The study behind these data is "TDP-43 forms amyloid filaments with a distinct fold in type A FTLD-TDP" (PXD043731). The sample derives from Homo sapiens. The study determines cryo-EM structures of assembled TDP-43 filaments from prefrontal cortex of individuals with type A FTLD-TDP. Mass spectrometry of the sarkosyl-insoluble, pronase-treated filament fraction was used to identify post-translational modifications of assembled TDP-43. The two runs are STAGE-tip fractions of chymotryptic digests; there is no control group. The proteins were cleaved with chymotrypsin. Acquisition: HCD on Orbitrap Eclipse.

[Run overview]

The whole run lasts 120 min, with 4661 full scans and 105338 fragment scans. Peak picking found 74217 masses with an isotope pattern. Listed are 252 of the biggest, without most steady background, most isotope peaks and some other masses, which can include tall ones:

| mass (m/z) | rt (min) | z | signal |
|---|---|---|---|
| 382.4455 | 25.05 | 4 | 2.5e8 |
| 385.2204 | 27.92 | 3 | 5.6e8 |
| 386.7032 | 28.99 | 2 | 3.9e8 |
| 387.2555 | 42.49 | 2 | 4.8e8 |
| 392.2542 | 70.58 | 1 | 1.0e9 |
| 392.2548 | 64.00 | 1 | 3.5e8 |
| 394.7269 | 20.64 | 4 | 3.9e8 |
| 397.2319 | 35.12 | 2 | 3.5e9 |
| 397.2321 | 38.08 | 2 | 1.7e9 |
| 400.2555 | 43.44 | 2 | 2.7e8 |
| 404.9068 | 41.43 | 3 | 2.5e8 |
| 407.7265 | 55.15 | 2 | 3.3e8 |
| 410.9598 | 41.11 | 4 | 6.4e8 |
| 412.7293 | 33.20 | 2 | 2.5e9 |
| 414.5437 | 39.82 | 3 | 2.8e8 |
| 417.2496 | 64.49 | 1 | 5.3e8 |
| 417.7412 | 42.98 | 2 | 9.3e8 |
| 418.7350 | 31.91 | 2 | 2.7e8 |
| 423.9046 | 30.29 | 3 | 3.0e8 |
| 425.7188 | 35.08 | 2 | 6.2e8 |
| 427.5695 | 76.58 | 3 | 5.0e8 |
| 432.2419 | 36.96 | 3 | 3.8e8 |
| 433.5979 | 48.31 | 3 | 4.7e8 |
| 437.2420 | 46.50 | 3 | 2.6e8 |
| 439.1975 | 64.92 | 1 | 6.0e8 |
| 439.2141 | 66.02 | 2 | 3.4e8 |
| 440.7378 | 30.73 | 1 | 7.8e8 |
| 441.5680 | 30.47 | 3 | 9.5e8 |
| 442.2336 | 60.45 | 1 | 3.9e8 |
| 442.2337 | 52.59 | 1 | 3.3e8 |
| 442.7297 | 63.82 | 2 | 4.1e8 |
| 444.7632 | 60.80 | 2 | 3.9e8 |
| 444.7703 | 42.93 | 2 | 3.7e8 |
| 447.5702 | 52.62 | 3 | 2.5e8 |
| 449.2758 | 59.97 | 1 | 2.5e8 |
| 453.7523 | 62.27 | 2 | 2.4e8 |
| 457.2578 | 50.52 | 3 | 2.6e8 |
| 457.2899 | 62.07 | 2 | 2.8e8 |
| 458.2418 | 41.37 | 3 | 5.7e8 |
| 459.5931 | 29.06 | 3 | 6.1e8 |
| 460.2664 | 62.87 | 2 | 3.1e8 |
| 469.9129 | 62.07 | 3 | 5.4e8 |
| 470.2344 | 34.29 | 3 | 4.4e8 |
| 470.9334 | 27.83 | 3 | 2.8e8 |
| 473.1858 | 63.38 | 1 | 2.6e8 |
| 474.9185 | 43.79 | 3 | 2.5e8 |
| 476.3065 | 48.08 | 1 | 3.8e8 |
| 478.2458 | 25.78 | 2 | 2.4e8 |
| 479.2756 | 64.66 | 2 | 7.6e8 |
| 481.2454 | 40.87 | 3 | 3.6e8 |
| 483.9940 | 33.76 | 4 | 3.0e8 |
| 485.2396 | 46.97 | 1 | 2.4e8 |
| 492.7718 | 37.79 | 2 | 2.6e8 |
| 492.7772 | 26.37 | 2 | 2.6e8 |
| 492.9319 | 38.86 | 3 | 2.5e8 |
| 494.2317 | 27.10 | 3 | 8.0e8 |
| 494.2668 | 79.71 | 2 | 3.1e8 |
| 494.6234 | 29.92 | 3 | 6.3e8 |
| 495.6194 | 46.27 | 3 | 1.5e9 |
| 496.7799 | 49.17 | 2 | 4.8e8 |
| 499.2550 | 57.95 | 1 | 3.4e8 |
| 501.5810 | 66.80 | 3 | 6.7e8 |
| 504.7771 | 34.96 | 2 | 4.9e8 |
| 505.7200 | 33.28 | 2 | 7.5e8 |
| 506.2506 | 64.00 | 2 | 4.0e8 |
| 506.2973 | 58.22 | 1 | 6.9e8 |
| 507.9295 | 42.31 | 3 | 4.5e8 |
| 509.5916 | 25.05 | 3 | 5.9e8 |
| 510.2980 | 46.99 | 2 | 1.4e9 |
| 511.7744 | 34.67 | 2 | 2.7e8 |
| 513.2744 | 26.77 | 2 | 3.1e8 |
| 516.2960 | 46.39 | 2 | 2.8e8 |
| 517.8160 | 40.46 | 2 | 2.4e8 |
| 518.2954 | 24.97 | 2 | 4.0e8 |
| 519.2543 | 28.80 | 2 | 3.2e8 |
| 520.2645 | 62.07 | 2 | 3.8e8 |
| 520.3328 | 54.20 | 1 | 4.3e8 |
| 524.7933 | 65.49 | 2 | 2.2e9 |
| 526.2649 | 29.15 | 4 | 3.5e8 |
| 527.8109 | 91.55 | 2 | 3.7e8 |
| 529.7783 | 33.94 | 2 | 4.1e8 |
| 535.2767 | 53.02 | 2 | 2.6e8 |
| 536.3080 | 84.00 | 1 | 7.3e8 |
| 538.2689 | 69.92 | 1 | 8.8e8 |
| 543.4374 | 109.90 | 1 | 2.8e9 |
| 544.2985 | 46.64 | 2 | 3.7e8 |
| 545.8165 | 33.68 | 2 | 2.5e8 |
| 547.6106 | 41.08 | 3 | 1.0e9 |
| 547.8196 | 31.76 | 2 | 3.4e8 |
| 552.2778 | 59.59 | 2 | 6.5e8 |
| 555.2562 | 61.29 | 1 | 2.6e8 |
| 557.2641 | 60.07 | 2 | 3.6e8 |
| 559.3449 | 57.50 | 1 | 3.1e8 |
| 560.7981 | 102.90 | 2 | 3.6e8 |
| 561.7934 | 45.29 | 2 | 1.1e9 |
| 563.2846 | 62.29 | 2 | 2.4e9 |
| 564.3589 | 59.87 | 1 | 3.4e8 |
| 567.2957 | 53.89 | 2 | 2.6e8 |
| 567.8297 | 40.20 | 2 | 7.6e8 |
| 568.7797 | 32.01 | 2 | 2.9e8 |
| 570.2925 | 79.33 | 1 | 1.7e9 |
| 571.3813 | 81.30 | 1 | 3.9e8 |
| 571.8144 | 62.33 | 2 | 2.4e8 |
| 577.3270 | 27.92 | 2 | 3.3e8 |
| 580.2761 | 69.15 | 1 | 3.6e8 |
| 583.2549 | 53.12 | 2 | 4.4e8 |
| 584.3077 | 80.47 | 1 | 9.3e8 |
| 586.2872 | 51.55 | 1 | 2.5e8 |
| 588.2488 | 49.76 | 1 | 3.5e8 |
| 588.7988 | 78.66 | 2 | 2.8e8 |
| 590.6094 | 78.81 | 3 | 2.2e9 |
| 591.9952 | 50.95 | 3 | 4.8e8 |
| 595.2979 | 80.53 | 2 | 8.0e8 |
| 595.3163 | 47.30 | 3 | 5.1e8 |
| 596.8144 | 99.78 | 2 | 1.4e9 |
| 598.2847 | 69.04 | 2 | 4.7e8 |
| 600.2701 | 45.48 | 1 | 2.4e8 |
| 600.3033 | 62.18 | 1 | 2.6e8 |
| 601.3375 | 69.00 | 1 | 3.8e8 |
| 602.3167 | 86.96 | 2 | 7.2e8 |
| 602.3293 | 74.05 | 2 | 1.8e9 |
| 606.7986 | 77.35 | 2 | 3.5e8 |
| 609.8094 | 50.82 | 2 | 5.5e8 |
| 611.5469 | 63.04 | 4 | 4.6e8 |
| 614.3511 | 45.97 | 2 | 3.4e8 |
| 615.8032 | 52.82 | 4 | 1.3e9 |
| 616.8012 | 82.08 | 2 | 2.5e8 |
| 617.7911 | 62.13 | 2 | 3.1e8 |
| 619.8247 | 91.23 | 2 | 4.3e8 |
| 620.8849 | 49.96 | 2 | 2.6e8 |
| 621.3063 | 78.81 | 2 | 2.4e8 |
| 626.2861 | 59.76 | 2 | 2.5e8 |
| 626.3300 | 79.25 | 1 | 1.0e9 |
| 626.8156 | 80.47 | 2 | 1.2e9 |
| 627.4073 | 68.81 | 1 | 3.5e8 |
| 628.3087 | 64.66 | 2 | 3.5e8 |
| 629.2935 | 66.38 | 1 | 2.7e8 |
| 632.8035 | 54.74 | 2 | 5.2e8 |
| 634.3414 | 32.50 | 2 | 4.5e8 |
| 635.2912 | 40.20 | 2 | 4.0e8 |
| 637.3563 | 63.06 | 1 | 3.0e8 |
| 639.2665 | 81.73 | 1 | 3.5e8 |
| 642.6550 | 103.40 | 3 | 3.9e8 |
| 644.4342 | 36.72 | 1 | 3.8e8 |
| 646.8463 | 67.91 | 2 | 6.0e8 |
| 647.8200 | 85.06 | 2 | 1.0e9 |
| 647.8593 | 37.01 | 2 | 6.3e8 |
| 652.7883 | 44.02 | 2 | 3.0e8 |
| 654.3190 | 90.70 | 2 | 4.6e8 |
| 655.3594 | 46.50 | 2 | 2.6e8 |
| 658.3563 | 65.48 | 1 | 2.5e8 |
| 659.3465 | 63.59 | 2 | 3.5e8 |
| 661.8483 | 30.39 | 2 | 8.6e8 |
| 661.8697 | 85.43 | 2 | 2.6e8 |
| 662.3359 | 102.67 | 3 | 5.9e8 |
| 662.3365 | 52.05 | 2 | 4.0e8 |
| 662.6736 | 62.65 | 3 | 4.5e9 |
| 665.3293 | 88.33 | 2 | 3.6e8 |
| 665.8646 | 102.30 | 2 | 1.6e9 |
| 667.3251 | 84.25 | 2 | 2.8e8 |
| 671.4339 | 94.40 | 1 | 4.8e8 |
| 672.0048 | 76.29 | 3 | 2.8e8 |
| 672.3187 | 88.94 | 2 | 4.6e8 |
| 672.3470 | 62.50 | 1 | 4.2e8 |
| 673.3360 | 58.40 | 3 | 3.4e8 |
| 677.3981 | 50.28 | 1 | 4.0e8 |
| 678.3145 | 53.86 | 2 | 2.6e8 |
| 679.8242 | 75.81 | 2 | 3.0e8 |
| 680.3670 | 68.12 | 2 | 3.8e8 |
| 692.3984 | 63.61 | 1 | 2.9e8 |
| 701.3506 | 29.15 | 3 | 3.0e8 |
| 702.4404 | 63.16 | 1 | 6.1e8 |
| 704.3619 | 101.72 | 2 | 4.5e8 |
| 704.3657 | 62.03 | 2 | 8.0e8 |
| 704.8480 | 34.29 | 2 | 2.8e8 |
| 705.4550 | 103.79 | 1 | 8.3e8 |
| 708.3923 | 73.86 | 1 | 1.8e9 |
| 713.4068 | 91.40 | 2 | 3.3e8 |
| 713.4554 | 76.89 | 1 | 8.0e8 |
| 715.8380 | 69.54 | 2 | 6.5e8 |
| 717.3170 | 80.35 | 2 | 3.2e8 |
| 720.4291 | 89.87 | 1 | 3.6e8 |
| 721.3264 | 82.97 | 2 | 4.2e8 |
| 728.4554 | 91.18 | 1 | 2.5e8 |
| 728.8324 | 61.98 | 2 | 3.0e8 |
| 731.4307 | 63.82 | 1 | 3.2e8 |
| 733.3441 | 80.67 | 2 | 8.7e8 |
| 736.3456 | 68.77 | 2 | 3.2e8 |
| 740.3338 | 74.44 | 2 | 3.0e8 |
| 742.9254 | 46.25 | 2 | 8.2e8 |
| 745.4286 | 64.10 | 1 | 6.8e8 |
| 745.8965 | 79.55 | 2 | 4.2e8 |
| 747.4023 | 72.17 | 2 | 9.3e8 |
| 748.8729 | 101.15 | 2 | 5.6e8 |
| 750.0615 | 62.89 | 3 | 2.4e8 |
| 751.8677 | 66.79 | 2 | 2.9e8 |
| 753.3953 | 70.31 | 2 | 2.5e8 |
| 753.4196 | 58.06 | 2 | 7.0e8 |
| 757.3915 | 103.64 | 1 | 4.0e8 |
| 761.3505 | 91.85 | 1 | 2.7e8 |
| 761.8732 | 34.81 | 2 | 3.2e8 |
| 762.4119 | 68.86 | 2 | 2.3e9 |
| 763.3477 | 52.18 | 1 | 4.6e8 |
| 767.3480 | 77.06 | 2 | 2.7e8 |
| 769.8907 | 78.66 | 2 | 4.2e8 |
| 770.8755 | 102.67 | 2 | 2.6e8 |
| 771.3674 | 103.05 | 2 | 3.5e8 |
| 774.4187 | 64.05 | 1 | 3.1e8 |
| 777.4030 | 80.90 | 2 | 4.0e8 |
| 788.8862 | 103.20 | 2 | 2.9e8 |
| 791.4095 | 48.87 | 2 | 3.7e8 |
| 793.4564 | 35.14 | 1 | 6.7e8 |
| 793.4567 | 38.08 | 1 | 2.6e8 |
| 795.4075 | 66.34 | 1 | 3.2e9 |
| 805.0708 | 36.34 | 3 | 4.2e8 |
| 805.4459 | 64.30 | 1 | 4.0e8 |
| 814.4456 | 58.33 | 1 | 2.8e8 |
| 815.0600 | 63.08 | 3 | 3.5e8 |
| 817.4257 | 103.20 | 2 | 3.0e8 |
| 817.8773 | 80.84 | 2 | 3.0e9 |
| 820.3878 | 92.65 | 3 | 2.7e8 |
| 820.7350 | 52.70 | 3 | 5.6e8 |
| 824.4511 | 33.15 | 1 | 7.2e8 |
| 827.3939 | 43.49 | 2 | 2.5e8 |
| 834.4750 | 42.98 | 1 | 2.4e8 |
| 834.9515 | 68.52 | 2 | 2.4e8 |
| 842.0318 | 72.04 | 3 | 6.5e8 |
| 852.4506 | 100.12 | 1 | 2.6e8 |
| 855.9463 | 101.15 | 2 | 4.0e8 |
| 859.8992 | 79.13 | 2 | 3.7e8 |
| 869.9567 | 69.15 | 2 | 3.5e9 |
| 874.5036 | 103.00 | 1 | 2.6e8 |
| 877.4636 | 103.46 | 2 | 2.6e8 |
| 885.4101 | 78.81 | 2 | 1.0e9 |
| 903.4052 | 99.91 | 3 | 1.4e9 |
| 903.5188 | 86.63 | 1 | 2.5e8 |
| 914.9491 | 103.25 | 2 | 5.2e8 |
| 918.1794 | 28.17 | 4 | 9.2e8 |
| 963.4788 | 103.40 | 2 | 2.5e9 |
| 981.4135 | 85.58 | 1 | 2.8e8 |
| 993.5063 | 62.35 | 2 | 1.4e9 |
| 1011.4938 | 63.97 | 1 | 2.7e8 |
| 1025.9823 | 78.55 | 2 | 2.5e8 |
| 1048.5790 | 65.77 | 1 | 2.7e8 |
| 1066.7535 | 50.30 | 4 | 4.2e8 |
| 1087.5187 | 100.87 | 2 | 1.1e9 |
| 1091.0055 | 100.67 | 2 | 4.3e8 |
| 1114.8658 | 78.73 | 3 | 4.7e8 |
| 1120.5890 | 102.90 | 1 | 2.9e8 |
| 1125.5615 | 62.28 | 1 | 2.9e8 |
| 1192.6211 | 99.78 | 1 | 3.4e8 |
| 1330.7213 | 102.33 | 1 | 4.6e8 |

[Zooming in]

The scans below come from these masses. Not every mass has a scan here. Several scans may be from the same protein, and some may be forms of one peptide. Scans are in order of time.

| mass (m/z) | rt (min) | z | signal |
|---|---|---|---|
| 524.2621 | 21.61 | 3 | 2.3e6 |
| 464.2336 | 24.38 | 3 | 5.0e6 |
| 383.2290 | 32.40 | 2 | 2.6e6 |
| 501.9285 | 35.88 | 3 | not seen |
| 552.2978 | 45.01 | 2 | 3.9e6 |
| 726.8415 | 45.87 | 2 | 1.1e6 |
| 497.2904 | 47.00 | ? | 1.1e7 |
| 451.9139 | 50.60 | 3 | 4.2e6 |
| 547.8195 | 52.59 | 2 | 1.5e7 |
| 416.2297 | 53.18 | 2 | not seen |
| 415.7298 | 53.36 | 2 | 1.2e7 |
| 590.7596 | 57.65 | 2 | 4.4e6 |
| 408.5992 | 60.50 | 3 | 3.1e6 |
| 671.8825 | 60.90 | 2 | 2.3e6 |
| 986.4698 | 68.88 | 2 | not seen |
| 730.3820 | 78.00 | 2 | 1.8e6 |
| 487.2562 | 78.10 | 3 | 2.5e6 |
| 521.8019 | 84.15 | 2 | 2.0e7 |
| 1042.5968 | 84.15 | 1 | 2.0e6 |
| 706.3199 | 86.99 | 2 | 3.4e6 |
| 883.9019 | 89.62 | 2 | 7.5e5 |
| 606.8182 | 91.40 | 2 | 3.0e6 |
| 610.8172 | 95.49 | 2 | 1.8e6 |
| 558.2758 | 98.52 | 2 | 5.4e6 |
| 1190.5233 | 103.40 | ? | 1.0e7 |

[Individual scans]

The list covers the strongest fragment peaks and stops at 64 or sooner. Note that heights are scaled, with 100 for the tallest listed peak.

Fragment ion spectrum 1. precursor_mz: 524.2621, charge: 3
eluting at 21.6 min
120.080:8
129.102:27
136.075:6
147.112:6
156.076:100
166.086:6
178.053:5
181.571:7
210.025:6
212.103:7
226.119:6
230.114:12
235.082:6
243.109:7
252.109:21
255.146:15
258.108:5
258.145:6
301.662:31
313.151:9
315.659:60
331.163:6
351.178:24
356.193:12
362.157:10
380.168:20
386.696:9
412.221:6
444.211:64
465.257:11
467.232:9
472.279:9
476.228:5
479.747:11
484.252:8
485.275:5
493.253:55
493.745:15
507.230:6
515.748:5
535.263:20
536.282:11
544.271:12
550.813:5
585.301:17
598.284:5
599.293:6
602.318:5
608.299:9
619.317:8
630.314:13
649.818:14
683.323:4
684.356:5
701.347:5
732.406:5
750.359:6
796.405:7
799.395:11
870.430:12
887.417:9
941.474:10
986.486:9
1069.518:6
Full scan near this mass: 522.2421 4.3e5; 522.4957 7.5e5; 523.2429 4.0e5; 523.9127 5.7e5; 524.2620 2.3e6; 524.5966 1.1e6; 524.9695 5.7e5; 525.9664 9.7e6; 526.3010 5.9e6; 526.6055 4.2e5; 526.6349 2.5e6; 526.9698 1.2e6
Peptide call: HNQIHAADVTQTVH, probability 99%
Source protein: Dual specificity calcium/calmodulin-dependent 3',5'-cyclic nucleotide phosphodiesterase 1B (PDE1B, Q01064)
Peak labels: y1 (156.076); internal-TQ-H2O (212.103); internal-TQ (230.114); b2-NH3 (235.082); internal-NQ (243.109); b2 (252.109); y2 (255.146); internal-AAD (258.108); internal-TQT-H2O (313.151); b5^2 (315.659); internal-TQT (331.163); b6^2 (351.178); y3 (356.193); b3-H2O (362.157); b3 (380.168); b7^2 (386.696); b8^2 (444.211); a4 (465.257); b4-NH3 (476.228); y4 (484.252); b4 (493.253); b9^2 (493.745); b10-H2O^2 (535.263); b10^2 (544.271); y5 (585.301); b11-H2O^2 (599.293); a5 (602.318); b11^2 (608.299); b5 (630.314); b12-H2O^2 (649.818); b6 (701.347); y7 (799.395); y8 (870.430); b8 (887.417); y9 (941.474); b9 (986.486); b10-H2O (1069.518)

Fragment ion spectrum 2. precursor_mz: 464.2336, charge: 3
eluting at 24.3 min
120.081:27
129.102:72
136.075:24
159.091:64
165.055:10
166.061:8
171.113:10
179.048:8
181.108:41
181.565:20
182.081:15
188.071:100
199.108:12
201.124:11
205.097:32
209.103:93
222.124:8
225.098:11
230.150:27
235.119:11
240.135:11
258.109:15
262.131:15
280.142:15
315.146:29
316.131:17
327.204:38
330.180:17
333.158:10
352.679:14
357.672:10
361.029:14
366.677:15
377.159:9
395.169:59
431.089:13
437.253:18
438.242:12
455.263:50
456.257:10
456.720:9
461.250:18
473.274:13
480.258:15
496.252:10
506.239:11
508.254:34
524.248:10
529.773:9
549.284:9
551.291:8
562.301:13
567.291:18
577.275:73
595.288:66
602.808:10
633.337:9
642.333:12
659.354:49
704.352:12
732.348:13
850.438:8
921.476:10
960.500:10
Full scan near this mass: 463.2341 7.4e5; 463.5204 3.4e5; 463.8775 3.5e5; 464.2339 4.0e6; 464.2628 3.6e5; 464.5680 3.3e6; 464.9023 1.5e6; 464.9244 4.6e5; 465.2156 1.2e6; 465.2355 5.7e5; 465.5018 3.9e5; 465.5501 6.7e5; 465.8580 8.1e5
Peptide call: HAADISHPTKQW, probability 99%
Source protein: Dual specificity calcium/calmodulin-dependent 3',5'-cyclic nucleotide phosphodiesterase 1B (PDE1B, Q01064)
Peak labels: W immonium (159.091); internal-PT-CO (171.113); a2 (181.108); internal-PT (199.108); internal-IS (201.124); y1 (205.097); b2 (209.103); internal-SH (225.098); internal-TK (230.150); internal-HP (235.119); internal-AAD (258.109); b3-H2O (262.131); b3 (280.142); y2-H2O (315.146); y2-NH3 (316.131); internal-PTK (327.204); y5^2 (330.180); y2 (333.158); b7-H2O^2 (357.672); b7^2 (366.677); b4-H2O (377.159); b4 (395.169); internal-PTKQ (455.263); b9-H2O^2 (456.720); y3 (461.250); a5 (480.258); b5 (508.254); b10^2 (529.773); y4 (562.301); a6 (567.291); b6-H2O (577.275); b6 (595.288); y5-NH3 (642.333); y5 (659.354); a7 (704.352); b7 (732.348)

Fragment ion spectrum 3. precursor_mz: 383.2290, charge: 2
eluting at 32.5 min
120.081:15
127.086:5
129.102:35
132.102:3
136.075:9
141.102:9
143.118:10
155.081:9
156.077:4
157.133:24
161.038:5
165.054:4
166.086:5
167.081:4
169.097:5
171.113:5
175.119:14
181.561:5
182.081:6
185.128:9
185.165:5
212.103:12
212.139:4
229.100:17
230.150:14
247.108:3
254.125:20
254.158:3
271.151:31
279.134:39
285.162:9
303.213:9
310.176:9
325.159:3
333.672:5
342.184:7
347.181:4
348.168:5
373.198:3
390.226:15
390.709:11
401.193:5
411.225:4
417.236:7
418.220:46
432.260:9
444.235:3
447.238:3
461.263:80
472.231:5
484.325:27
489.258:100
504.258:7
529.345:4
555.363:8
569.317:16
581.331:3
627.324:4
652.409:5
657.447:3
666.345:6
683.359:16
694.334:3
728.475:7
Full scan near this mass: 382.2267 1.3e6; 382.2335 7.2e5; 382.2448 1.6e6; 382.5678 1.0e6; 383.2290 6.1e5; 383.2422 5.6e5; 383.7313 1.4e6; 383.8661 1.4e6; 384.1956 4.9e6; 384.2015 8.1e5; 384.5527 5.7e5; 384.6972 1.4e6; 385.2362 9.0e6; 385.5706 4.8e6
Peptide call: ALAVTKY, probability 80%
Source protein: RNA-binding protein RO60 (RO60, P10155), if the peptide is right
Peak labels: Y immonium (136.075); a2 (157.133); y1 (182.081); b2 (185.128); y2 (310.176); y3 (411.225); y5 (581.331)

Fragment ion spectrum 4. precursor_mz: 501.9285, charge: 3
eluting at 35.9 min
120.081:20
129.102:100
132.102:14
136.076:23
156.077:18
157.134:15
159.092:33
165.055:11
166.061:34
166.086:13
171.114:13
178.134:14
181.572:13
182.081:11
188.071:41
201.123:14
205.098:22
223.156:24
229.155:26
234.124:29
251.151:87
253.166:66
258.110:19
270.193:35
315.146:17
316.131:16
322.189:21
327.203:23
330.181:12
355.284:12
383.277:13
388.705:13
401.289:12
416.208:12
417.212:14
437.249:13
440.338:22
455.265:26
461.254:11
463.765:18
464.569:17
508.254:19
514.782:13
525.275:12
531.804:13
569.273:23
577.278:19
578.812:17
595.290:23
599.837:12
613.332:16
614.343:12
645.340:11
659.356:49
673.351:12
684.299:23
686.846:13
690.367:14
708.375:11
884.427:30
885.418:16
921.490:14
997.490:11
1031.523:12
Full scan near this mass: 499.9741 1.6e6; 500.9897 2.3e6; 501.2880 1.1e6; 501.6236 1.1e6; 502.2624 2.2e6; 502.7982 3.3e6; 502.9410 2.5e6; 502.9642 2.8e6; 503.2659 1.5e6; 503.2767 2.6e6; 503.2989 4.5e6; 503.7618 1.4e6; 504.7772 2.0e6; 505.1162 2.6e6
Compared with scan 2, the neutral mass is about 113.08 Da heavier. Shared peaks include that scan's y1, y3, y5 and y5^2. Shifted by that mass: that scan's b2 to 322.189 (b3 here), b4 to 508.254 (b5 here), b6 to 708.375 (b7 here).
Peptide call: LHAADISHPTKQW, probability 99%
Source protein: Dual specificity calcium/calmodulin-dependent 3',5'-cyclic nucleotide phosphodiesterase 1B (PDE1B, Q01064)
Peak labels: W immonium (159.092); y1 (205.098); a2 (223.156); b2 (251.151); internal-AAD (258.110); y2-H2O (315.146); y2-NH3 (316.131); b3 (322.189); internal-PTK (327.203); y5^2 (330.181); internal-PTKQ (455.265); y3 (461.254); b5 (508.254); y5 (659.356); y12-H2O^2 (686.846); b7-H2O (690.367); b7 (708.375)

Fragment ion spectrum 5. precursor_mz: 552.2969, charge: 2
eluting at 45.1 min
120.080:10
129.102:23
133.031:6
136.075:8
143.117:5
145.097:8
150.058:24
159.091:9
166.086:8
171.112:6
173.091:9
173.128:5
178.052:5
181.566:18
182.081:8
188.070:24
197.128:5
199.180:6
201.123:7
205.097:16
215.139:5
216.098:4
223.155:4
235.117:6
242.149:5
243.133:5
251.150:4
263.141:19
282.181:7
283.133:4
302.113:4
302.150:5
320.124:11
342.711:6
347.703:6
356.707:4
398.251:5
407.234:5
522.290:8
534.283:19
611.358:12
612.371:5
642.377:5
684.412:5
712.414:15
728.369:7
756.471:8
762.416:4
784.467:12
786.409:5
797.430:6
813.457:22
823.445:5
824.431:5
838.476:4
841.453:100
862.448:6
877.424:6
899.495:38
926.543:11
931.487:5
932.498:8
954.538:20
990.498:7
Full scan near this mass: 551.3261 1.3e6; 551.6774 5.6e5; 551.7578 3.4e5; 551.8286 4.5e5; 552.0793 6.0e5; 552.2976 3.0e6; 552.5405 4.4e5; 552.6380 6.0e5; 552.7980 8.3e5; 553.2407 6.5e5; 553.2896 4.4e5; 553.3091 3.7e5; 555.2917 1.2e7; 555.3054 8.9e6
Peptide call: IQRVNTELM, probability 99%
Source protein: Tripeptidyl-peptidase 1 (TPP1, O14773)
Peak labels: y1 (150.058); b2 (242.149); y2 (263.141); b6-H2O^2 (347.703); b6^2 (356.707); b3 (398.251); b5 (611.358); a6 (684.412); b6 (712.414); a7 (813.457); b7-H2O (823.445); b7-NH3 (824.431); b7 (841.453); y7 (862.448); a8 (926.543); b8 (954.538); y8 (990.498)

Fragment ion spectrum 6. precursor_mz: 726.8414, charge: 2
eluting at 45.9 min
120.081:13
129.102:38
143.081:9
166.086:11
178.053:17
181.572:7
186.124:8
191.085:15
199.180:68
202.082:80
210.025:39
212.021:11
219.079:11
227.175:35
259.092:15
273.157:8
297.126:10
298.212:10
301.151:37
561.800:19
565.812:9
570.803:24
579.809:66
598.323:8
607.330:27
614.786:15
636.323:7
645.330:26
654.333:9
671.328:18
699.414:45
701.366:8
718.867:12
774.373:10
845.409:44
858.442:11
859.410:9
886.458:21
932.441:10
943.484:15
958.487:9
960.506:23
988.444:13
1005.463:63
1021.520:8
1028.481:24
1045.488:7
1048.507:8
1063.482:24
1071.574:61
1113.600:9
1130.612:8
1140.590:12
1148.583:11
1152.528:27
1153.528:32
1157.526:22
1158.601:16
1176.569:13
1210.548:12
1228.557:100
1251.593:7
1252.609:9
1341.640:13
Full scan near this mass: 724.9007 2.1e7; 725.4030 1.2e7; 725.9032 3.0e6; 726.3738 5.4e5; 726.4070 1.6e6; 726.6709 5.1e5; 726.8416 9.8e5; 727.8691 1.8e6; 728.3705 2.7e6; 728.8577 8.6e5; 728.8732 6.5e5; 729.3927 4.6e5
Peptide call: SNVFPRPSYQEE, probability 99%
Source protein: Tripeptidyl-peptidase 1 (TPP1, O14773)
Peak labels: F immonium (120.081); b2 (202.082); y2-H2O (259.092); a3 (273.157); b3 (301.151); b6 (701.366); y8-NH3 (988.444); y8 (1005.463); b9 (1048.507); a10 (1148.583); y9 (1152.528); y9+i (1153.528); b10 (1176.569); y10 (1251.593)

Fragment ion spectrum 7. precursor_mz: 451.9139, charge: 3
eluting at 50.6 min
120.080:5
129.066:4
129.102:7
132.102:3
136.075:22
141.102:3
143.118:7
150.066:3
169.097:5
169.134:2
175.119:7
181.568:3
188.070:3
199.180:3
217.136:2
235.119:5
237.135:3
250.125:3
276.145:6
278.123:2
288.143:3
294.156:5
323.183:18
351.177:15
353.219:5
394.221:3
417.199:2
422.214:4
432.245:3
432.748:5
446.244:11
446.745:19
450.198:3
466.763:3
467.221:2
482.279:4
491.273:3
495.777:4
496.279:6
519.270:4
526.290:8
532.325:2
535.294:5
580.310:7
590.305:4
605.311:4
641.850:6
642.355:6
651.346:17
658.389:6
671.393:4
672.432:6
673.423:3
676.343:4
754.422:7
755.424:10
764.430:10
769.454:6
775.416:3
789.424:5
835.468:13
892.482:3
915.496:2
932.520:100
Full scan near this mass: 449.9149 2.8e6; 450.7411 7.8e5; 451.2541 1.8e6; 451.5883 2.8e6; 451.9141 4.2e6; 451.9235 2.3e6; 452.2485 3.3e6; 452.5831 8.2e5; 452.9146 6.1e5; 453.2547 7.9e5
Peptide call: AGGVHPAIALREY, probability 99%
Source protein: RNA-binding protein RO60 (RO60, P10155)
Peak labels: b2 (129.066); Y immonium (136.075); internal-PA-CO (141.102); internal-PA (169.097); internal-HP (235.119); internal-VH (237.135); internal-GVH (294.156); internal-GGVH (351.177); internal-PAIA (353.219); a5 (394.221); b5 (422.214); p-NH3^3 (446.244); y3-NH3 (450.198); y8^2 (466.763); y3 (467.221); a6 (491.273); b6 (519.270); y9-H2O^2 (526.290); y9^2 (535.294); y4 (580.310); b7 (590.305); y12^2 (641.850); y12^2+i (642.355); y5 (651.346); y6 (764.430); y7 (835.468); y8-NH3 (915.496); y8 (932.520)

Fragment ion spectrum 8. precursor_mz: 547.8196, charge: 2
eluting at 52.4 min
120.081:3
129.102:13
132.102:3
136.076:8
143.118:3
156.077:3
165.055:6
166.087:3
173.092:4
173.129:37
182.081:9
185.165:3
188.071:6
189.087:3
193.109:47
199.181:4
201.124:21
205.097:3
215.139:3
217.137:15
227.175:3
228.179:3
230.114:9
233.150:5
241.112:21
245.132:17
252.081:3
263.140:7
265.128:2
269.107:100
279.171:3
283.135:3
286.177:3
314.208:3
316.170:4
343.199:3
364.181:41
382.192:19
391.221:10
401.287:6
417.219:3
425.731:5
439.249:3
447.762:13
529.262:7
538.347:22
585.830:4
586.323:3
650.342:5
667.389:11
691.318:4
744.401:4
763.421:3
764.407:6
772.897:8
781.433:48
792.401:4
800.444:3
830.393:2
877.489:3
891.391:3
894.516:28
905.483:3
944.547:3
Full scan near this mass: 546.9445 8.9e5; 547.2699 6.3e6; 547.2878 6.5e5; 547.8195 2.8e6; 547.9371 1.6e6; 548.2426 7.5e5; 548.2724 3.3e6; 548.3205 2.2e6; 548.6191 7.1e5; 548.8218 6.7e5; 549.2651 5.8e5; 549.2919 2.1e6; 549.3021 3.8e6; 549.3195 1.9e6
Peptide call: SLINEHRIL, probability 99%
Source protein: Tripeptidyl-peptidase 1 (TPP1, O14773)
Peak labels: y1 (132.102); a2 (173.129); b2 (201.124); y2-H2O (227.175); b3 (314.208); y6^2 (391.221); y3 (401.287); b7-NH3^2 (417.219); b7^2 (425.731); y7-NH3^2 (439.249); y7^2 (447.762); y4 (538.347); y5 (667.389); y6-H2O (763.421); y6-NH3 (764.407); y6 (781.433); y7-NH3 (877.489); y7 (894.516)

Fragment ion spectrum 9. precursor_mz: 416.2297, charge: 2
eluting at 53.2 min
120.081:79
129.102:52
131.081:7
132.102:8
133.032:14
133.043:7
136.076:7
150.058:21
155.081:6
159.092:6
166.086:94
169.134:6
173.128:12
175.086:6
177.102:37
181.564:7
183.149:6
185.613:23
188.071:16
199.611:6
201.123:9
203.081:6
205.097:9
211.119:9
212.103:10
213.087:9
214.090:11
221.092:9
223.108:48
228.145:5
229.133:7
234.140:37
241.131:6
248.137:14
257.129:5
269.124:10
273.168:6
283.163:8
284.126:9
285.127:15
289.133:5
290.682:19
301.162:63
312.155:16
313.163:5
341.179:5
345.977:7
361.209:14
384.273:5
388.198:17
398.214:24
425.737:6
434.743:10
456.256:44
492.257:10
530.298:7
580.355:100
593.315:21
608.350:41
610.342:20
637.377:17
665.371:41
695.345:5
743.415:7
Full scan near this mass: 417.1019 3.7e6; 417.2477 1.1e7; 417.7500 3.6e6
Peptide call: SGRPPLGF isolated at M+1, probability 99%
Source protein: Tripeptidyl-peptidase 1 (TPP1, O14773)
Peak labels: F immonium (120.081); y1 (166.086); b4^2 (199.611); y2-H2O (205.097); y2 (223.108); b5^2 (248.137); a3 (273.168); b3 (301.162); b4 (398.214); y5 (530.298); a6 (580.355); b6 (608.350); a7 (637.377); b7 (665.371); y7 (743.415)

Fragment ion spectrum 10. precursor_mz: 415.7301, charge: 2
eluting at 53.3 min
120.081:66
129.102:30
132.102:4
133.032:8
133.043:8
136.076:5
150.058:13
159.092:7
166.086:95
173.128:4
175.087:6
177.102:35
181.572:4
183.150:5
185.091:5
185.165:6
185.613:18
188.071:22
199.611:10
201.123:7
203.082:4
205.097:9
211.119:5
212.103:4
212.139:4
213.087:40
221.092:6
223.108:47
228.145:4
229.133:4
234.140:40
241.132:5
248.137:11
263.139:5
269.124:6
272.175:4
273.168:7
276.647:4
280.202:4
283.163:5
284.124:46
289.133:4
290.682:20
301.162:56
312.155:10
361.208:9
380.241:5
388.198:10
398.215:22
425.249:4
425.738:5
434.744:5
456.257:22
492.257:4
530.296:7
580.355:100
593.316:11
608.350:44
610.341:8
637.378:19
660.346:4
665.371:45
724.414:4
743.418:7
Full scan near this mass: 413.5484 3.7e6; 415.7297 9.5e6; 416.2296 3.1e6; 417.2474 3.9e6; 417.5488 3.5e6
Peptide call: SGRPPLGF, probability 99%
Source protein: Tripeptidyl-peptidase 1 (TPP1, O14773)
Peak labels: F immonium (120.081); y1 (166.086); b4^2 (199.611); y2-H2O (205.097); y2 (223.108); b5^2 (248.137); a3 (273.168); b3 (301.162); b4 (398.215); y5 (530.296); a6 (580.355); b6 (608.350); a7 (637.378); b7 (665.371); y7 (743.418)

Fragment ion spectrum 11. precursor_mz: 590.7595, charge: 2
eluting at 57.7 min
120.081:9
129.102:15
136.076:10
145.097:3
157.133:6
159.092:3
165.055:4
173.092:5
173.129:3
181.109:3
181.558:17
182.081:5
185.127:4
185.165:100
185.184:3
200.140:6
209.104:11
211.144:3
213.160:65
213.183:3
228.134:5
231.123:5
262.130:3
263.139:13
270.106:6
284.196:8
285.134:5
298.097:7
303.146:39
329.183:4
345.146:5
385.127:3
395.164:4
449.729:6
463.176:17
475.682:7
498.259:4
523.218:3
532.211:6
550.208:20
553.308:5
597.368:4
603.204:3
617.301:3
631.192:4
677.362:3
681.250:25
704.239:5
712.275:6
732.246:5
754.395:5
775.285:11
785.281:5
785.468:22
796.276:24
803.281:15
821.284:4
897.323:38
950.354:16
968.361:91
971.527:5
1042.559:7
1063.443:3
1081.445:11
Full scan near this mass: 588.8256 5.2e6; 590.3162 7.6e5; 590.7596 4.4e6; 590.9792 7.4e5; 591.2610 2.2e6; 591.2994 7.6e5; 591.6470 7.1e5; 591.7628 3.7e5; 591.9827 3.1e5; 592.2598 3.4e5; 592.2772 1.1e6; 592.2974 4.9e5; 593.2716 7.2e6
Peptide call: VLATDMSC(+57.02)HF, probability 99%
Source protein: Dual specificity calcium/calmodulin-dependent 3',5'-cyclic nucleotide phosphodiesterase 1B (PDE1B, Q01064)
Peak labels: F immonium (120.081); internal-AT-CO (145.097); internal-LA-CO (157.133); internal-AT (173.092); internal-LA (185.127); a2 (185.165); b2 (213.160); b3 (284.196); y2-H2O (285.134); internal-C(+57.02)H (298.097); y2 (303.146); internal-SC(+57.02)H (385.127); y3 (463.176); y8-H2O^2 (475.682); y4 (550.208); y5 (681.250); y6 (796.276); y7 (897.323); y8-H2O (950.354); y8 (968.361); y9-H2O (1063.443); y9 (1081.445)

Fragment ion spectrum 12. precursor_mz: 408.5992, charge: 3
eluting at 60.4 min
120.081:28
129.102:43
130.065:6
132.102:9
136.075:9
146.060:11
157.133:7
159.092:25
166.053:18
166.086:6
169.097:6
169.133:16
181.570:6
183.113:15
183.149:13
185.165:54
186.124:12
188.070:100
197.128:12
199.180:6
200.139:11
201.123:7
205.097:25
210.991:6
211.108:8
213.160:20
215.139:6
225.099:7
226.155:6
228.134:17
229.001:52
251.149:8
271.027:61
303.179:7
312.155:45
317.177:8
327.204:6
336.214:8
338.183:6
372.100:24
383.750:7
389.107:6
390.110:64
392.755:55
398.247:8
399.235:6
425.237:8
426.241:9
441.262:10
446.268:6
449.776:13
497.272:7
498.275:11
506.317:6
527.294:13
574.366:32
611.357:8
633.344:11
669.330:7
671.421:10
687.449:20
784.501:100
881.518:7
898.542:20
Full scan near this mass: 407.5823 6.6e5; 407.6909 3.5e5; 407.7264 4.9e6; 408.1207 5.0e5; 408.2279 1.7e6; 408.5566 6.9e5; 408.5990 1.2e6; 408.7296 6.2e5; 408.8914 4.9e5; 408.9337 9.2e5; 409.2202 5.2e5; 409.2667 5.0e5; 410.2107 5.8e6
Peptide call: LVLNPIKRGTL, probability 99%
Source protein: MAP/microtubule affinity-regulating kinase 3 (MARK3, P27448)
Peak labels: y1 (132.102); a2 (185.165); b2 (213.160); y2-H2O (215.139); internal-VLN (327.204); y7-H2O^2 (383.750); y7^2 (392.755); y8-NH3^2 (441.262); y4 (446.268); y8^2 (449.776); y9^2 (506.317); y5 (574.366); y6 (687.449); y7 (784.501); y8-NH3 (881.518); y8 (898.542)

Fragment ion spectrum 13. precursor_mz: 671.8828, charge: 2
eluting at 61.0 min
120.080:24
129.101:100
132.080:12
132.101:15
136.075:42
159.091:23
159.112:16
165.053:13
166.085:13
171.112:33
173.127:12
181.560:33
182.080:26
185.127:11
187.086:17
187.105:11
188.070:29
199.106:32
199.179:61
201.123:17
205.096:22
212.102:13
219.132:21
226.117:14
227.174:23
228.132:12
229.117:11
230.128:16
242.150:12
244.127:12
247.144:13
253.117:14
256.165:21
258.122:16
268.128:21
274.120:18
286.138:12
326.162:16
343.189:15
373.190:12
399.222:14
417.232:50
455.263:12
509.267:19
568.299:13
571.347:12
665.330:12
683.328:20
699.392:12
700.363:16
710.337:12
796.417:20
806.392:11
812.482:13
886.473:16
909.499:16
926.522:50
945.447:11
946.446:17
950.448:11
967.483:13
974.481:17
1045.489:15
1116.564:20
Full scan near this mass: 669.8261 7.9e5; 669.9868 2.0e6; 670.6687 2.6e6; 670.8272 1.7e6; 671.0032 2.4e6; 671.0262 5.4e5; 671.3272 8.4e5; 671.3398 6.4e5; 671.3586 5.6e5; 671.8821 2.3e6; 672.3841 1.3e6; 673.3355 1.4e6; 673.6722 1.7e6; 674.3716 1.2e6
Peptide call: IIDKTQLNPTSL, probability 99%
Source protein: MAP/microtubule affinity-regulating kinase 3 (MARK3, P27448) (or a close relative)
Peak labels: y1 (132.101); a2 (199.179); y2-H2O (201.123); y2 (219.132); b2 (227.174); internal-PTS-H2O (268.128); internal-PTS (286.138); y4-H2O (399.222); y4 (417.232); b5 (571.347); b6 (699.392); b7 (812.482); b8-NH3 (909.499); b8 (926.522)

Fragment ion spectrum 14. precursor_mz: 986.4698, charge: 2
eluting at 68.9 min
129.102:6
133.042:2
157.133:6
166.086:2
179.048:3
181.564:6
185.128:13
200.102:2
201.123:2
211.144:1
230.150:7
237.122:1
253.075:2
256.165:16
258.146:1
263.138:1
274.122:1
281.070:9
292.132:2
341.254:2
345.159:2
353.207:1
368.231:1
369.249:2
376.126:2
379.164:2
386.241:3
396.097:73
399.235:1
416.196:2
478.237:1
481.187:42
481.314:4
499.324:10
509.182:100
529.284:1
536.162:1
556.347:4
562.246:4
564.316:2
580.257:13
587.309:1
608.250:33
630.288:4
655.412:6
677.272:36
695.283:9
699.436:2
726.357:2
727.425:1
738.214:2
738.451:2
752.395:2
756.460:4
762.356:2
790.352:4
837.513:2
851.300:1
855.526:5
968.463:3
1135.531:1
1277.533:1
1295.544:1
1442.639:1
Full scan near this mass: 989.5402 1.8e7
Peptide call: ALAIC(+57.02)SQC(+57.02)SDISTKQAAF isolated at M+1, probability 90%
Source protein: RNA-binding protein RO60 (RO60, P10155)
Peak labels: C(cam) immonium (133.042); a2 (157.133); y1 (166.086); b2 (185.128); y2 (237.122); b3 (256.165); a4 (341.254); b4 (369.249); b5 (529.284); y5 (564.316); b7-H2O (726.357); y7 (752.395); y13 (1442.639)

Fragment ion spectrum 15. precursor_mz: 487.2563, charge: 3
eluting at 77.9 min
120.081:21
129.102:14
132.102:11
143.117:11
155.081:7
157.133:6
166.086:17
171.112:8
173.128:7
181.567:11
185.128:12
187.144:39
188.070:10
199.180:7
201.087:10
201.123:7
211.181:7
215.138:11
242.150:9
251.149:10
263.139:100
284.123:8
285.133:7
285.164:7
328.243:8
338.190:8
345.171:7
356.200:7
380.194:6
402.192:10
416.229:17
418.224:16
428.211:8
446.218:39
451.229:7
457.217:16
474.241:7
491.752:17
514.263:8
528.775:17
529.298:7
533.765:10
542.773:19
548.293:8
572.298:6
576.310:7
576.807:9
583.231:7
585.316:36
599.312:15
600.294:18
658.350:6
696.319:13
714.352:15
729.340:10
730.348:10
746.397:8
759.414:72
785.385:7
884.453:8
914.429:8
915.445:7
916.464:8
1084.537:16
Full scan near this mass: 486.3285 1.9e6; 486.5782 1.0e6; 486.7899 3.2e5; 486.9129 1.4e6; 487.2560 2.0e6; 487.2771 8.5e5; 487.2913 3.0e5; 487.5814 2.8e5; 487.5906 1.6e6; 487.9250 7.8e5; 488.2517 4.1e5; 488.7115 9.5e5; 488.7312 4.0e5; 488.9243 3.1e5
Peptide call: RQGDKEAELGLPF, probability 99%
Source protein: Dual specificity calcium/calmodulin-dependent 3',5'-cyclic nucleotide phosphodiesterase 1B (PDE1B, Q01064)
Peak labels: F immonium (120.081); y1 (166.086); y2 (263.139); b2 (285.164); b4 (457.217); b9^2 (514.263); b10-H2O^2 (533.765); b10^2 (542.773); b5 (585.316); b11^2 (599.312); b6 (714.352); y7 (746.397); b7 (785.385); b8 (914.429); b10 (1084.537)

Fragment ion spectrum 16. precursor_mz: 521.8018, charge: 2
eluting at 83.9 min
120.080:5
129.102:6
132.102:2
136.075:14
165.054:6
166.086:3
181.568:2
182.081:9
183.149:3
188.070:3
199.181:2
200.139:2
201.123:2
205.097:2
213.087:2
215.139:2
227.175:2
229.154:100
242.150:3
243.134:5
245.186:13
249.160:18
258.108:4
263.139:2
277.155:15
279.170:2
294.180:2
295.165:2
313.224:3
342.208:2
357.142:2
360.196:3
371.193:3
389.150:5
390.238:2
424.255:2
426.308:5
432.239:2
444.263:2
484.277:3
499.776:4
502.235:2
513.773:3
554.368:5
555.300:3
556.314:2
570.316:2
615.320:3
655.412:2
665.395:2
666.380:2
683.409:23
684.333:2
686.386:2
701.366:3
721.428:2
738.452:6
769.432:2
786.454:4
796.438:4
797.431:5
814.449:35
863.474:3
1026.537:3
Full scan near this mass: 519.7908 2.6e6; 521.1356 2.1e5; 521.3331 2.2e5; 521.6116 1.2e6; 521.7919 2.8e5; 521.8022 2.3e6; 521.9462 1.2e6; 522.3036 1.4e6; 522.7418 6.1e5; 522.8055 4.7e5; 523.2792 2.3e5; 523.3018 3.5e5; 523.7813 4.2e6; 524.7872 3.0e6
Peptide call: KALLQEMPL, probability 99%
Source protein: RNA-binding protein RO60 (RO60, P10155)
Peak labels: y1 (132.102); internal-LL-CO (199.181); b2 (200.139); internal-LL (227.175); y2 (229.154); internal-LQ (242.150); internal-QE (258.108); b3 (313.224); b6^2 (342.208); y3 (360.196); internal-LQE (371.193); internal-QEM (389.150); b4 (426.308); internal-LLQE (484.277); internal-LQEM (502.235); b5 (554.368); a6 (655.412); b6-H2O (665.395); b6-NH3 (666.380); b6 (683.409); a7 (786.454); b7-H2O (796.438); b7 (814.449)

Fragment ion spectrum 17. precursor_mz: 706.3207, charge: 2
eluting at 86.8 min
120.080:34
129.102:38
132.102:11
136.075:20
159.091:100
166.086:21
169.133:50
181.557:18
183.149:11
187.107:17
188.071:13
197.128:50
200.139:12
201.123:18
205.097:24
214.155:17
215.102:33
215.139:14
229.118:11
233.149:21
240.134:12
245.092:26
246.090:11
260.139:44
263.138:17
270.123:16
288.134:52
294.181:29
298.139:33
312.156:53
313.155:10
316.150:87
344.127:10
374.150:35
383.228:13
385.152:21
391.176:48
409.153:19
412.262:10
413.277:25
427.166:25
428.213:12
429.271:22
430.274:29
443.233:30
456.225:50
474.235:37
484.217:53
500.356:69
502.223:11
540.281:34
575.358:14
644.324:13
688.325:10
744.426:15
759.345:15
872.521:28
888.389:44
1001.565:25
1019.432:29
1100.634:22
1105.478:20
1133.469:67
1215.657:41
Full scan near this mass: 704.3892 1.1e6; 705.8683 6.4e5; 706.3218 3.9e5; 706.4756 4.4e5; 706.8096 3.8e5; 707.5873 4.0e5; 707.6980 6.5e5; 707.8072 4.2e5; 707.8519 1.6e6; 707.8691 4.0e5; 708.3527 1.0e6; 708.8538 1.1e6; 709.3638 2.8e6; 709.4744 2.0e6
Peptide call: RLMQDDEMNIF, probability 90%
Source protein: Dual specificity calcium/calmodulin-dependent 3',5'-cyclic nucleotide phosphodiesterase 1B (PDE1B, Q01064)
Peak labels: F immonium (120.080); y1 (166.086); b3-H2O (383.228); b5 (644.324); b6 (759.345); b7 (888.389); b8 (1019.432); a9 (1105.478); b9 (1133.469)

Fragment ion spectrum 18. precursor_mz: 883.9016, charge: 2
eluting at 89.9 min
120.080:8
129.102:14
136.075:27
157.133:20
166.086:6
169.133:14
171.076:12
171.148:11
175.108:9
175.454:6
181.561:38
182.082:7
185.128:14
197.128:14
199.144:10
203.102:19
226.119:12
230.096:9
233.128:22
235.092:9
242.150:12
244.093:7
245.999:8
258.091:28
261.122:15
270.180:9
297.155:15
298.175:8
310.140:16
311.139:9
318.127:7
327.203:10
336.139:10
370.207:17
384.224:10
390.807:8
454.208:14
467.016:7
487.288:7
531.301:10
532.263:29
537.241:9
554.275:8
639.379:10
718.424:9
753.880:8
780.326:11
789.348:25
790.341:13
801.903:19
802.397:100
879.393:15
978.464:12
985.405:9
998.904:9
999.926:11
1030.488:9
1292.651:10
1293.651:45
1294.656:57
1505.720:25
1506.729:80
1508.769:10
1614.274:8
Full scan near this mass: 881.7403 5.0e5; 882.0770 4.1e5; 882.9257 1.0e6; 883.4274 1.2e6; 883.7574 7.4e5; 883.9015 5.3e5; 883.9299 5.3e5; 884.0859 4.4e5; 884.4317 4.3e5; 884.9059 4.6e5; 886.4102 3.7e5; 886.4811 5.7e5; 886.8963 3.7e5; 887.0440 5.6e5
Peptide call: VVAFSDEMVPC(+57.02)PVTTD, probability 90%
Source protein: RNA-binding protein RO60 (RO60, P10155)
Peak labels: F immonium (120.080); a2 (171.148); b2 (199.144); y2 (235.092); b3 (270.180); y3-H2O (318.127); y3 (336.139); y5 (532.263); y7 (789.348); b8 (879.393); b9 (978.464)

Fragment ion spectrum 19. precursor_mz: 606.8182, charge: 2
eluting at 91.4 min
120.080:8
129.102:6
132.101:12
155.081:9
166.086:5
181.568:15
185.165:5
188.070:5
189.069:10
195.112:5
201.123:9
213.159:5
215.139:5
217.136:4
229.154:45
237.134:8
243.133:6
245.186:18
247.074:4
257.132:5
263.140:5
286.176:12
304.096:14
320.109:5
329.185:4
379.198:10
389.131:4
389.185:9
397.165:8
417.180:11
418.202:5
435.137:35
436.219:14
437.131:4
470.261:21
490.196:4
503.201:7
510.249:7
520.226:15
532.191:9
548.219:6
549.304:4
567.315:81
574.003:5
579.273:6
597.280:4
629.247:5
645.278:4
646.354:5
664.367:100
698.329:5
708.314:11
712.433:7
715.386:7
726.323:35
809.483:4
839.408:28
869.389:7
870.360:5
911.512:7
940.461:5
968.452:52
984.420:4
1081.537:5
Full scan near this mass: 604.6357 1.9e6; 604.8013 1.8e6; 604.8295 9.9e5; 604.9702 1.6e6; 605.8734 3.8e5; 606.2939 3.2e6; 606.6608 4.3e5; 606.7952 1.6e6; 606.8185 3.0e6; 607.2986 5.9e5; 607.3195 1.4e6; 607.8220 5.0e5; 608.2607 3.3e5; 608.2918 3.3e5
Peptide call: VHC(+57.02)LSEIELL, probability 99%
Source protein: Dual specificity calcium/calmodulin-dependent 3',5'-cyclic nucleotide phosphodiesterase 1B (PDE1B, Q01064)
Peak labels: y1 (132.101); b2 (237.134); y2 (245.186); b3 (397.165); internal-C(+57.02)LSE (490.196); b4 (510.249); b5-H2O (579.273); b5 (597.280); a6 (698.329); b6-H2O (708.314); b6 (726.323); b7 (839.408); a8 (940.461); b8 (968.452); b9 (1081.537)

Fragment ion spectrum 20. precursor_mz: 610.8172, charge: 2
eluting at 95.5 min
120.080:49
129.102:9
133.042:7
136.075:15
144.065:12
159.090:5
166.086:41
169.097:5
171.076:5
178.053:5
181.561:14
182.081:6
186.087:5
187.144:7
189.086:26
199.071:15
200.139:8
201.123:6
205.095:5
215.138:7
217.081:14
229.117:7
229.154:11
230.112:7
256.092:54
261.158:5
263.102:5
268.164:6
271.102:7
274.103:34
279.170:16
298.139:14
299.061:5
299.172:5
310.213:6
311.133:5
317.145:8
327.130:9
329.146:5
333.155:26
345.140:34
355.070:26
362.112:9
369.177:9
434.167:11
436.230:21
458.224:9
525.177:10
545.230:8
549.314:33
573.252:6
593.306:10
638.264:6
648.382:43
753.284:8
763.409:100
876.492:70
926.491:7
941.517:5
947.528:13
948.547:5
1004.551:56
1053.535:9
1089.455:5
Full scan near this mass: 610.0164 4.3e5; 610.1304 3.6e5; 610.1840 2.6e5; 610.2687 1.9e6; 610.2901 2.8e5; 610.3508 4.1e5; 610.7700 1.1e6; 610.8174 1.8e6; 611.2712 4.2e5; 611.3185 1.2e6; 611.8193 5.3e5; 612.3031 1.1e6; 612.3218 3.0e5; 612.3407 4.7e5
Peptide call: DTGALDVIRNF, probability 99%
Source protein: RNA-binding protein RO60 (RO60, P10155)
Peak labels: F immonium (120.080); y1 (166.086); a2 (189.086); b2-H2O (199.071); internal-LD-CO (201.123); b2 (217.081); internal-LD (229.117); internal-TGA (230.112); b3-H2O (256.092); y2-NH3 (263.102); b3 (274.103); a4 (317.145); b4-H2O (327.130); b4 (345.140); y3 (436.230); b5 (458.224); y4 (549.314); b6 (573.252); y5 (648.382); y6 (763.409); y7 (876.492); y8 (947.528); y9 (1004.551)
Apparently also in the isolation window: NSC(+57.02)YLDSTLF, 2+, precursor 610.27. Ions: y2 (279.170); b3 (362.112); b4 (525.177); b5 (638.264); b6 (753.284)

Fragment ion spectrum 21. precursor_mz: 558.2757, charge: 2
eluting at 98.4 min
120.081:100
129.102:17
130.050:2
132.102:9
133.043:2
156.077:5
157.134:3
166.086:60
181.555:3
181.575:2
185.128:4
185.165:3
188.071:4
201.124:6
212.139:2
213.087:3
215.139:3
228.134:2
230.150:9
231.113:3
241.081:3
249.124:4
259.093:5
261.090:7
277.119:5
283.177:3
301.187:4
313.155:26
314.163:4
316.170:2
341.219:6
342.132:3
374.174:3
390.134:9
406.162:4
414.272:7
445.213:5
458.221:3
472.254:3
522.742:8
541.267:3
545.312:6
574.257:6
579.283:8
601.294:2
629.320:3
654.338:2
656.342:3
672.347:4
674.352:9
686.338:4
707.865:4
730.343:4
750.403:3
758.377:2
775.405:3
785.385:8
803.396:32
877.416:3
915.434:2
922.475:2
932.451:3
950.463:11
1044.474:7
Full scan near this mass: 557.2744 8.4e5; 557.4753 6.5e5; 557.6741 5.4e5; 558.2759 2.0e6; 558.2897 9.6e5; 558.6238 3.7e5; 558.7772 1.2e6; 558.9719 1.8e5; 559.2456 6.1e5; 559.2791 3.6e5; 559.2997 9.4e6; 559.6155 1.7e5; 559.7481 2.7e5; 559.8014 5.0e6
Peptide call: TKALMEEFF, probability 99%
Source protein: Dual specificity calcium/calmodulin-dependent 3',5'-cyclic nucleotide phosphodiesterase 1B (PDE1B, Q01064)
Peak labels: F immonium (120.081); internal-AL-CO (157.134); y1 (166.086); internal-AL (185.128); b2-H2O (212.139); b2 (230.150); internal-EE-H2O (241.081); internal-EF-CO (249.124); internal-EE (259.093); internal-ME (261.090); internal-EF (277.119); b3-H2O (283.177); b3 (301.187); y2 (313.155); internal-ALM (316.170); internal-LME (374.174); internal-MEE (390.134); internal-EEF (406.162); b4 (414.272); internal-ALME (445.213); b5 (545.312); b6-H2O (656.342); b6 (674.352); a7 (775.405); b7-H2O (785.385); b7 (803.396); a8 (922.475); b8-H2O (932.451); b8 (950.463)

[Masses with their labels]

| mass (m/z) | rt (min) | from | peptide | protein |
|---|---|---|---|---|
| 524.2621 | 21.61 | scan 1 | HNQIHAADVTQTVH | PDE1B |
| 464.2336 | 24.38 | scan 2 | HAADISHPTKQW | PDE1B |
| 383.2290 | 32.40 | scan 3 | ALAVTKY (uncertain) | RO60, if the peptide is right |
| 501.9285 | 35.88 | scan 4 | LHAADISHPTKQW | PDE1B |
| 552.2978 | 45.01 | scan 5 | IQRVNTELM | TPP1 |
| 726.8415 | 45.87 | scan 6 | SNVFPRPSYQEE | TPP1 |
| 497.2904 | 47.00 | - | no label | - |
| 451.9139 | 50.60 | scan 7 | AGGVHPAIALREY | RO60 |
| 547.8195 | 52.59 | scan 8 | SLINEHRIL | TPP1 |
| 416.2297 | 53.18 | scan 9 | SGRPPLGF isolated at M+1 | TPP1 |
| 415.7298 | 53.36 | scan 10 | SGRPPLGF | TPP1 |
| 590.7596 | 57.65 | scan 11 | VLATDMSC(+57.02)HF | PDE1B |
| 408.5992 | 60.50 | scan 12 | LVLNPIKRGTL | MARK3 |
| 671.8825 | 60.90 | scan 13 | IIDKTQLNPTSL | MARK3 (or a close relative) |
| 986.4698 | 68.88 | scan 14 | ALAIC(+57.02)SQC(+57.02)SDISTKQAAF isolated at M+1 | RO60 |
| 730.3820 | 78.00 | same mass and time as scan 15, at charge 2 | RQGDKEAELGLPF | PDE1B |
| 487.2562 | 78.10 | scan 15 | RQGDKEAELGLPF | PDE1B |
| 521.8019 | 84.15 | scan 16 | KALLQEMPL | RO60 |
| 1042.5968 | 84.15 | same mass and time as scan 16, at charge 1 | KALLQEMPL | RO60 |
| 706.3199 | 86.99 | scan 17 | RLMQDDEMNIF | PDE1B |
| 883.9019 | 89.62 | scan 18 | VVAFSDEMVPC(+57.02)PVTTD | RO60 |
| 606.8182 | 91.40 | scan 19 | VHC(+57.02)LSEIELL | PDE1B |
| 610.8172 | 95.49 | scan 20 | DTGALDVIRNF | RO60 |
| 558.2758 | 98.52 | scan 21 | TKALMEEFF | PDE1B |
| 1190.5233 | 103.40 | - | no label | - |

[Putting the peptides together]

- Scans 1, 2, 4, 11, 15, 17, 19 and 21: 8 peptides of Dual specificity calcium/calmodulin-dependent 3',5'-cyclic nucleotide phosphodiesterase 1B (PDE1B, Q01064). These scans cover residues 223-236, 245-254, 302-312, 331-340, 366-378 and 385-406 of its 536 residues.
- Scans 5, 6, 8, 9 and 10: 4 peptides of Tripeptidyl-peptidase 1 (TPP1, O14773). These scans cover residues 337-345, 413-424 and 486-502 of its 563 residues.
- Scans 7, 14, 16, 18 and 20: 5 peptides of RNA-binding protein RO60 (RO60, P10155). These scans cover residues 95-112, 270-278, 412-427, 474-486 and 523-533 of its 538 residues. Scan 3 may belong here too.
- Scans 12 and 13: 2 peptides of MAP/microtubule affinity-regulating kinase 3 (MARK3, P27448). These scans cover residues 86-97 and 288-298 of its 753 residues. 1 of the peptides could also come from a close relative.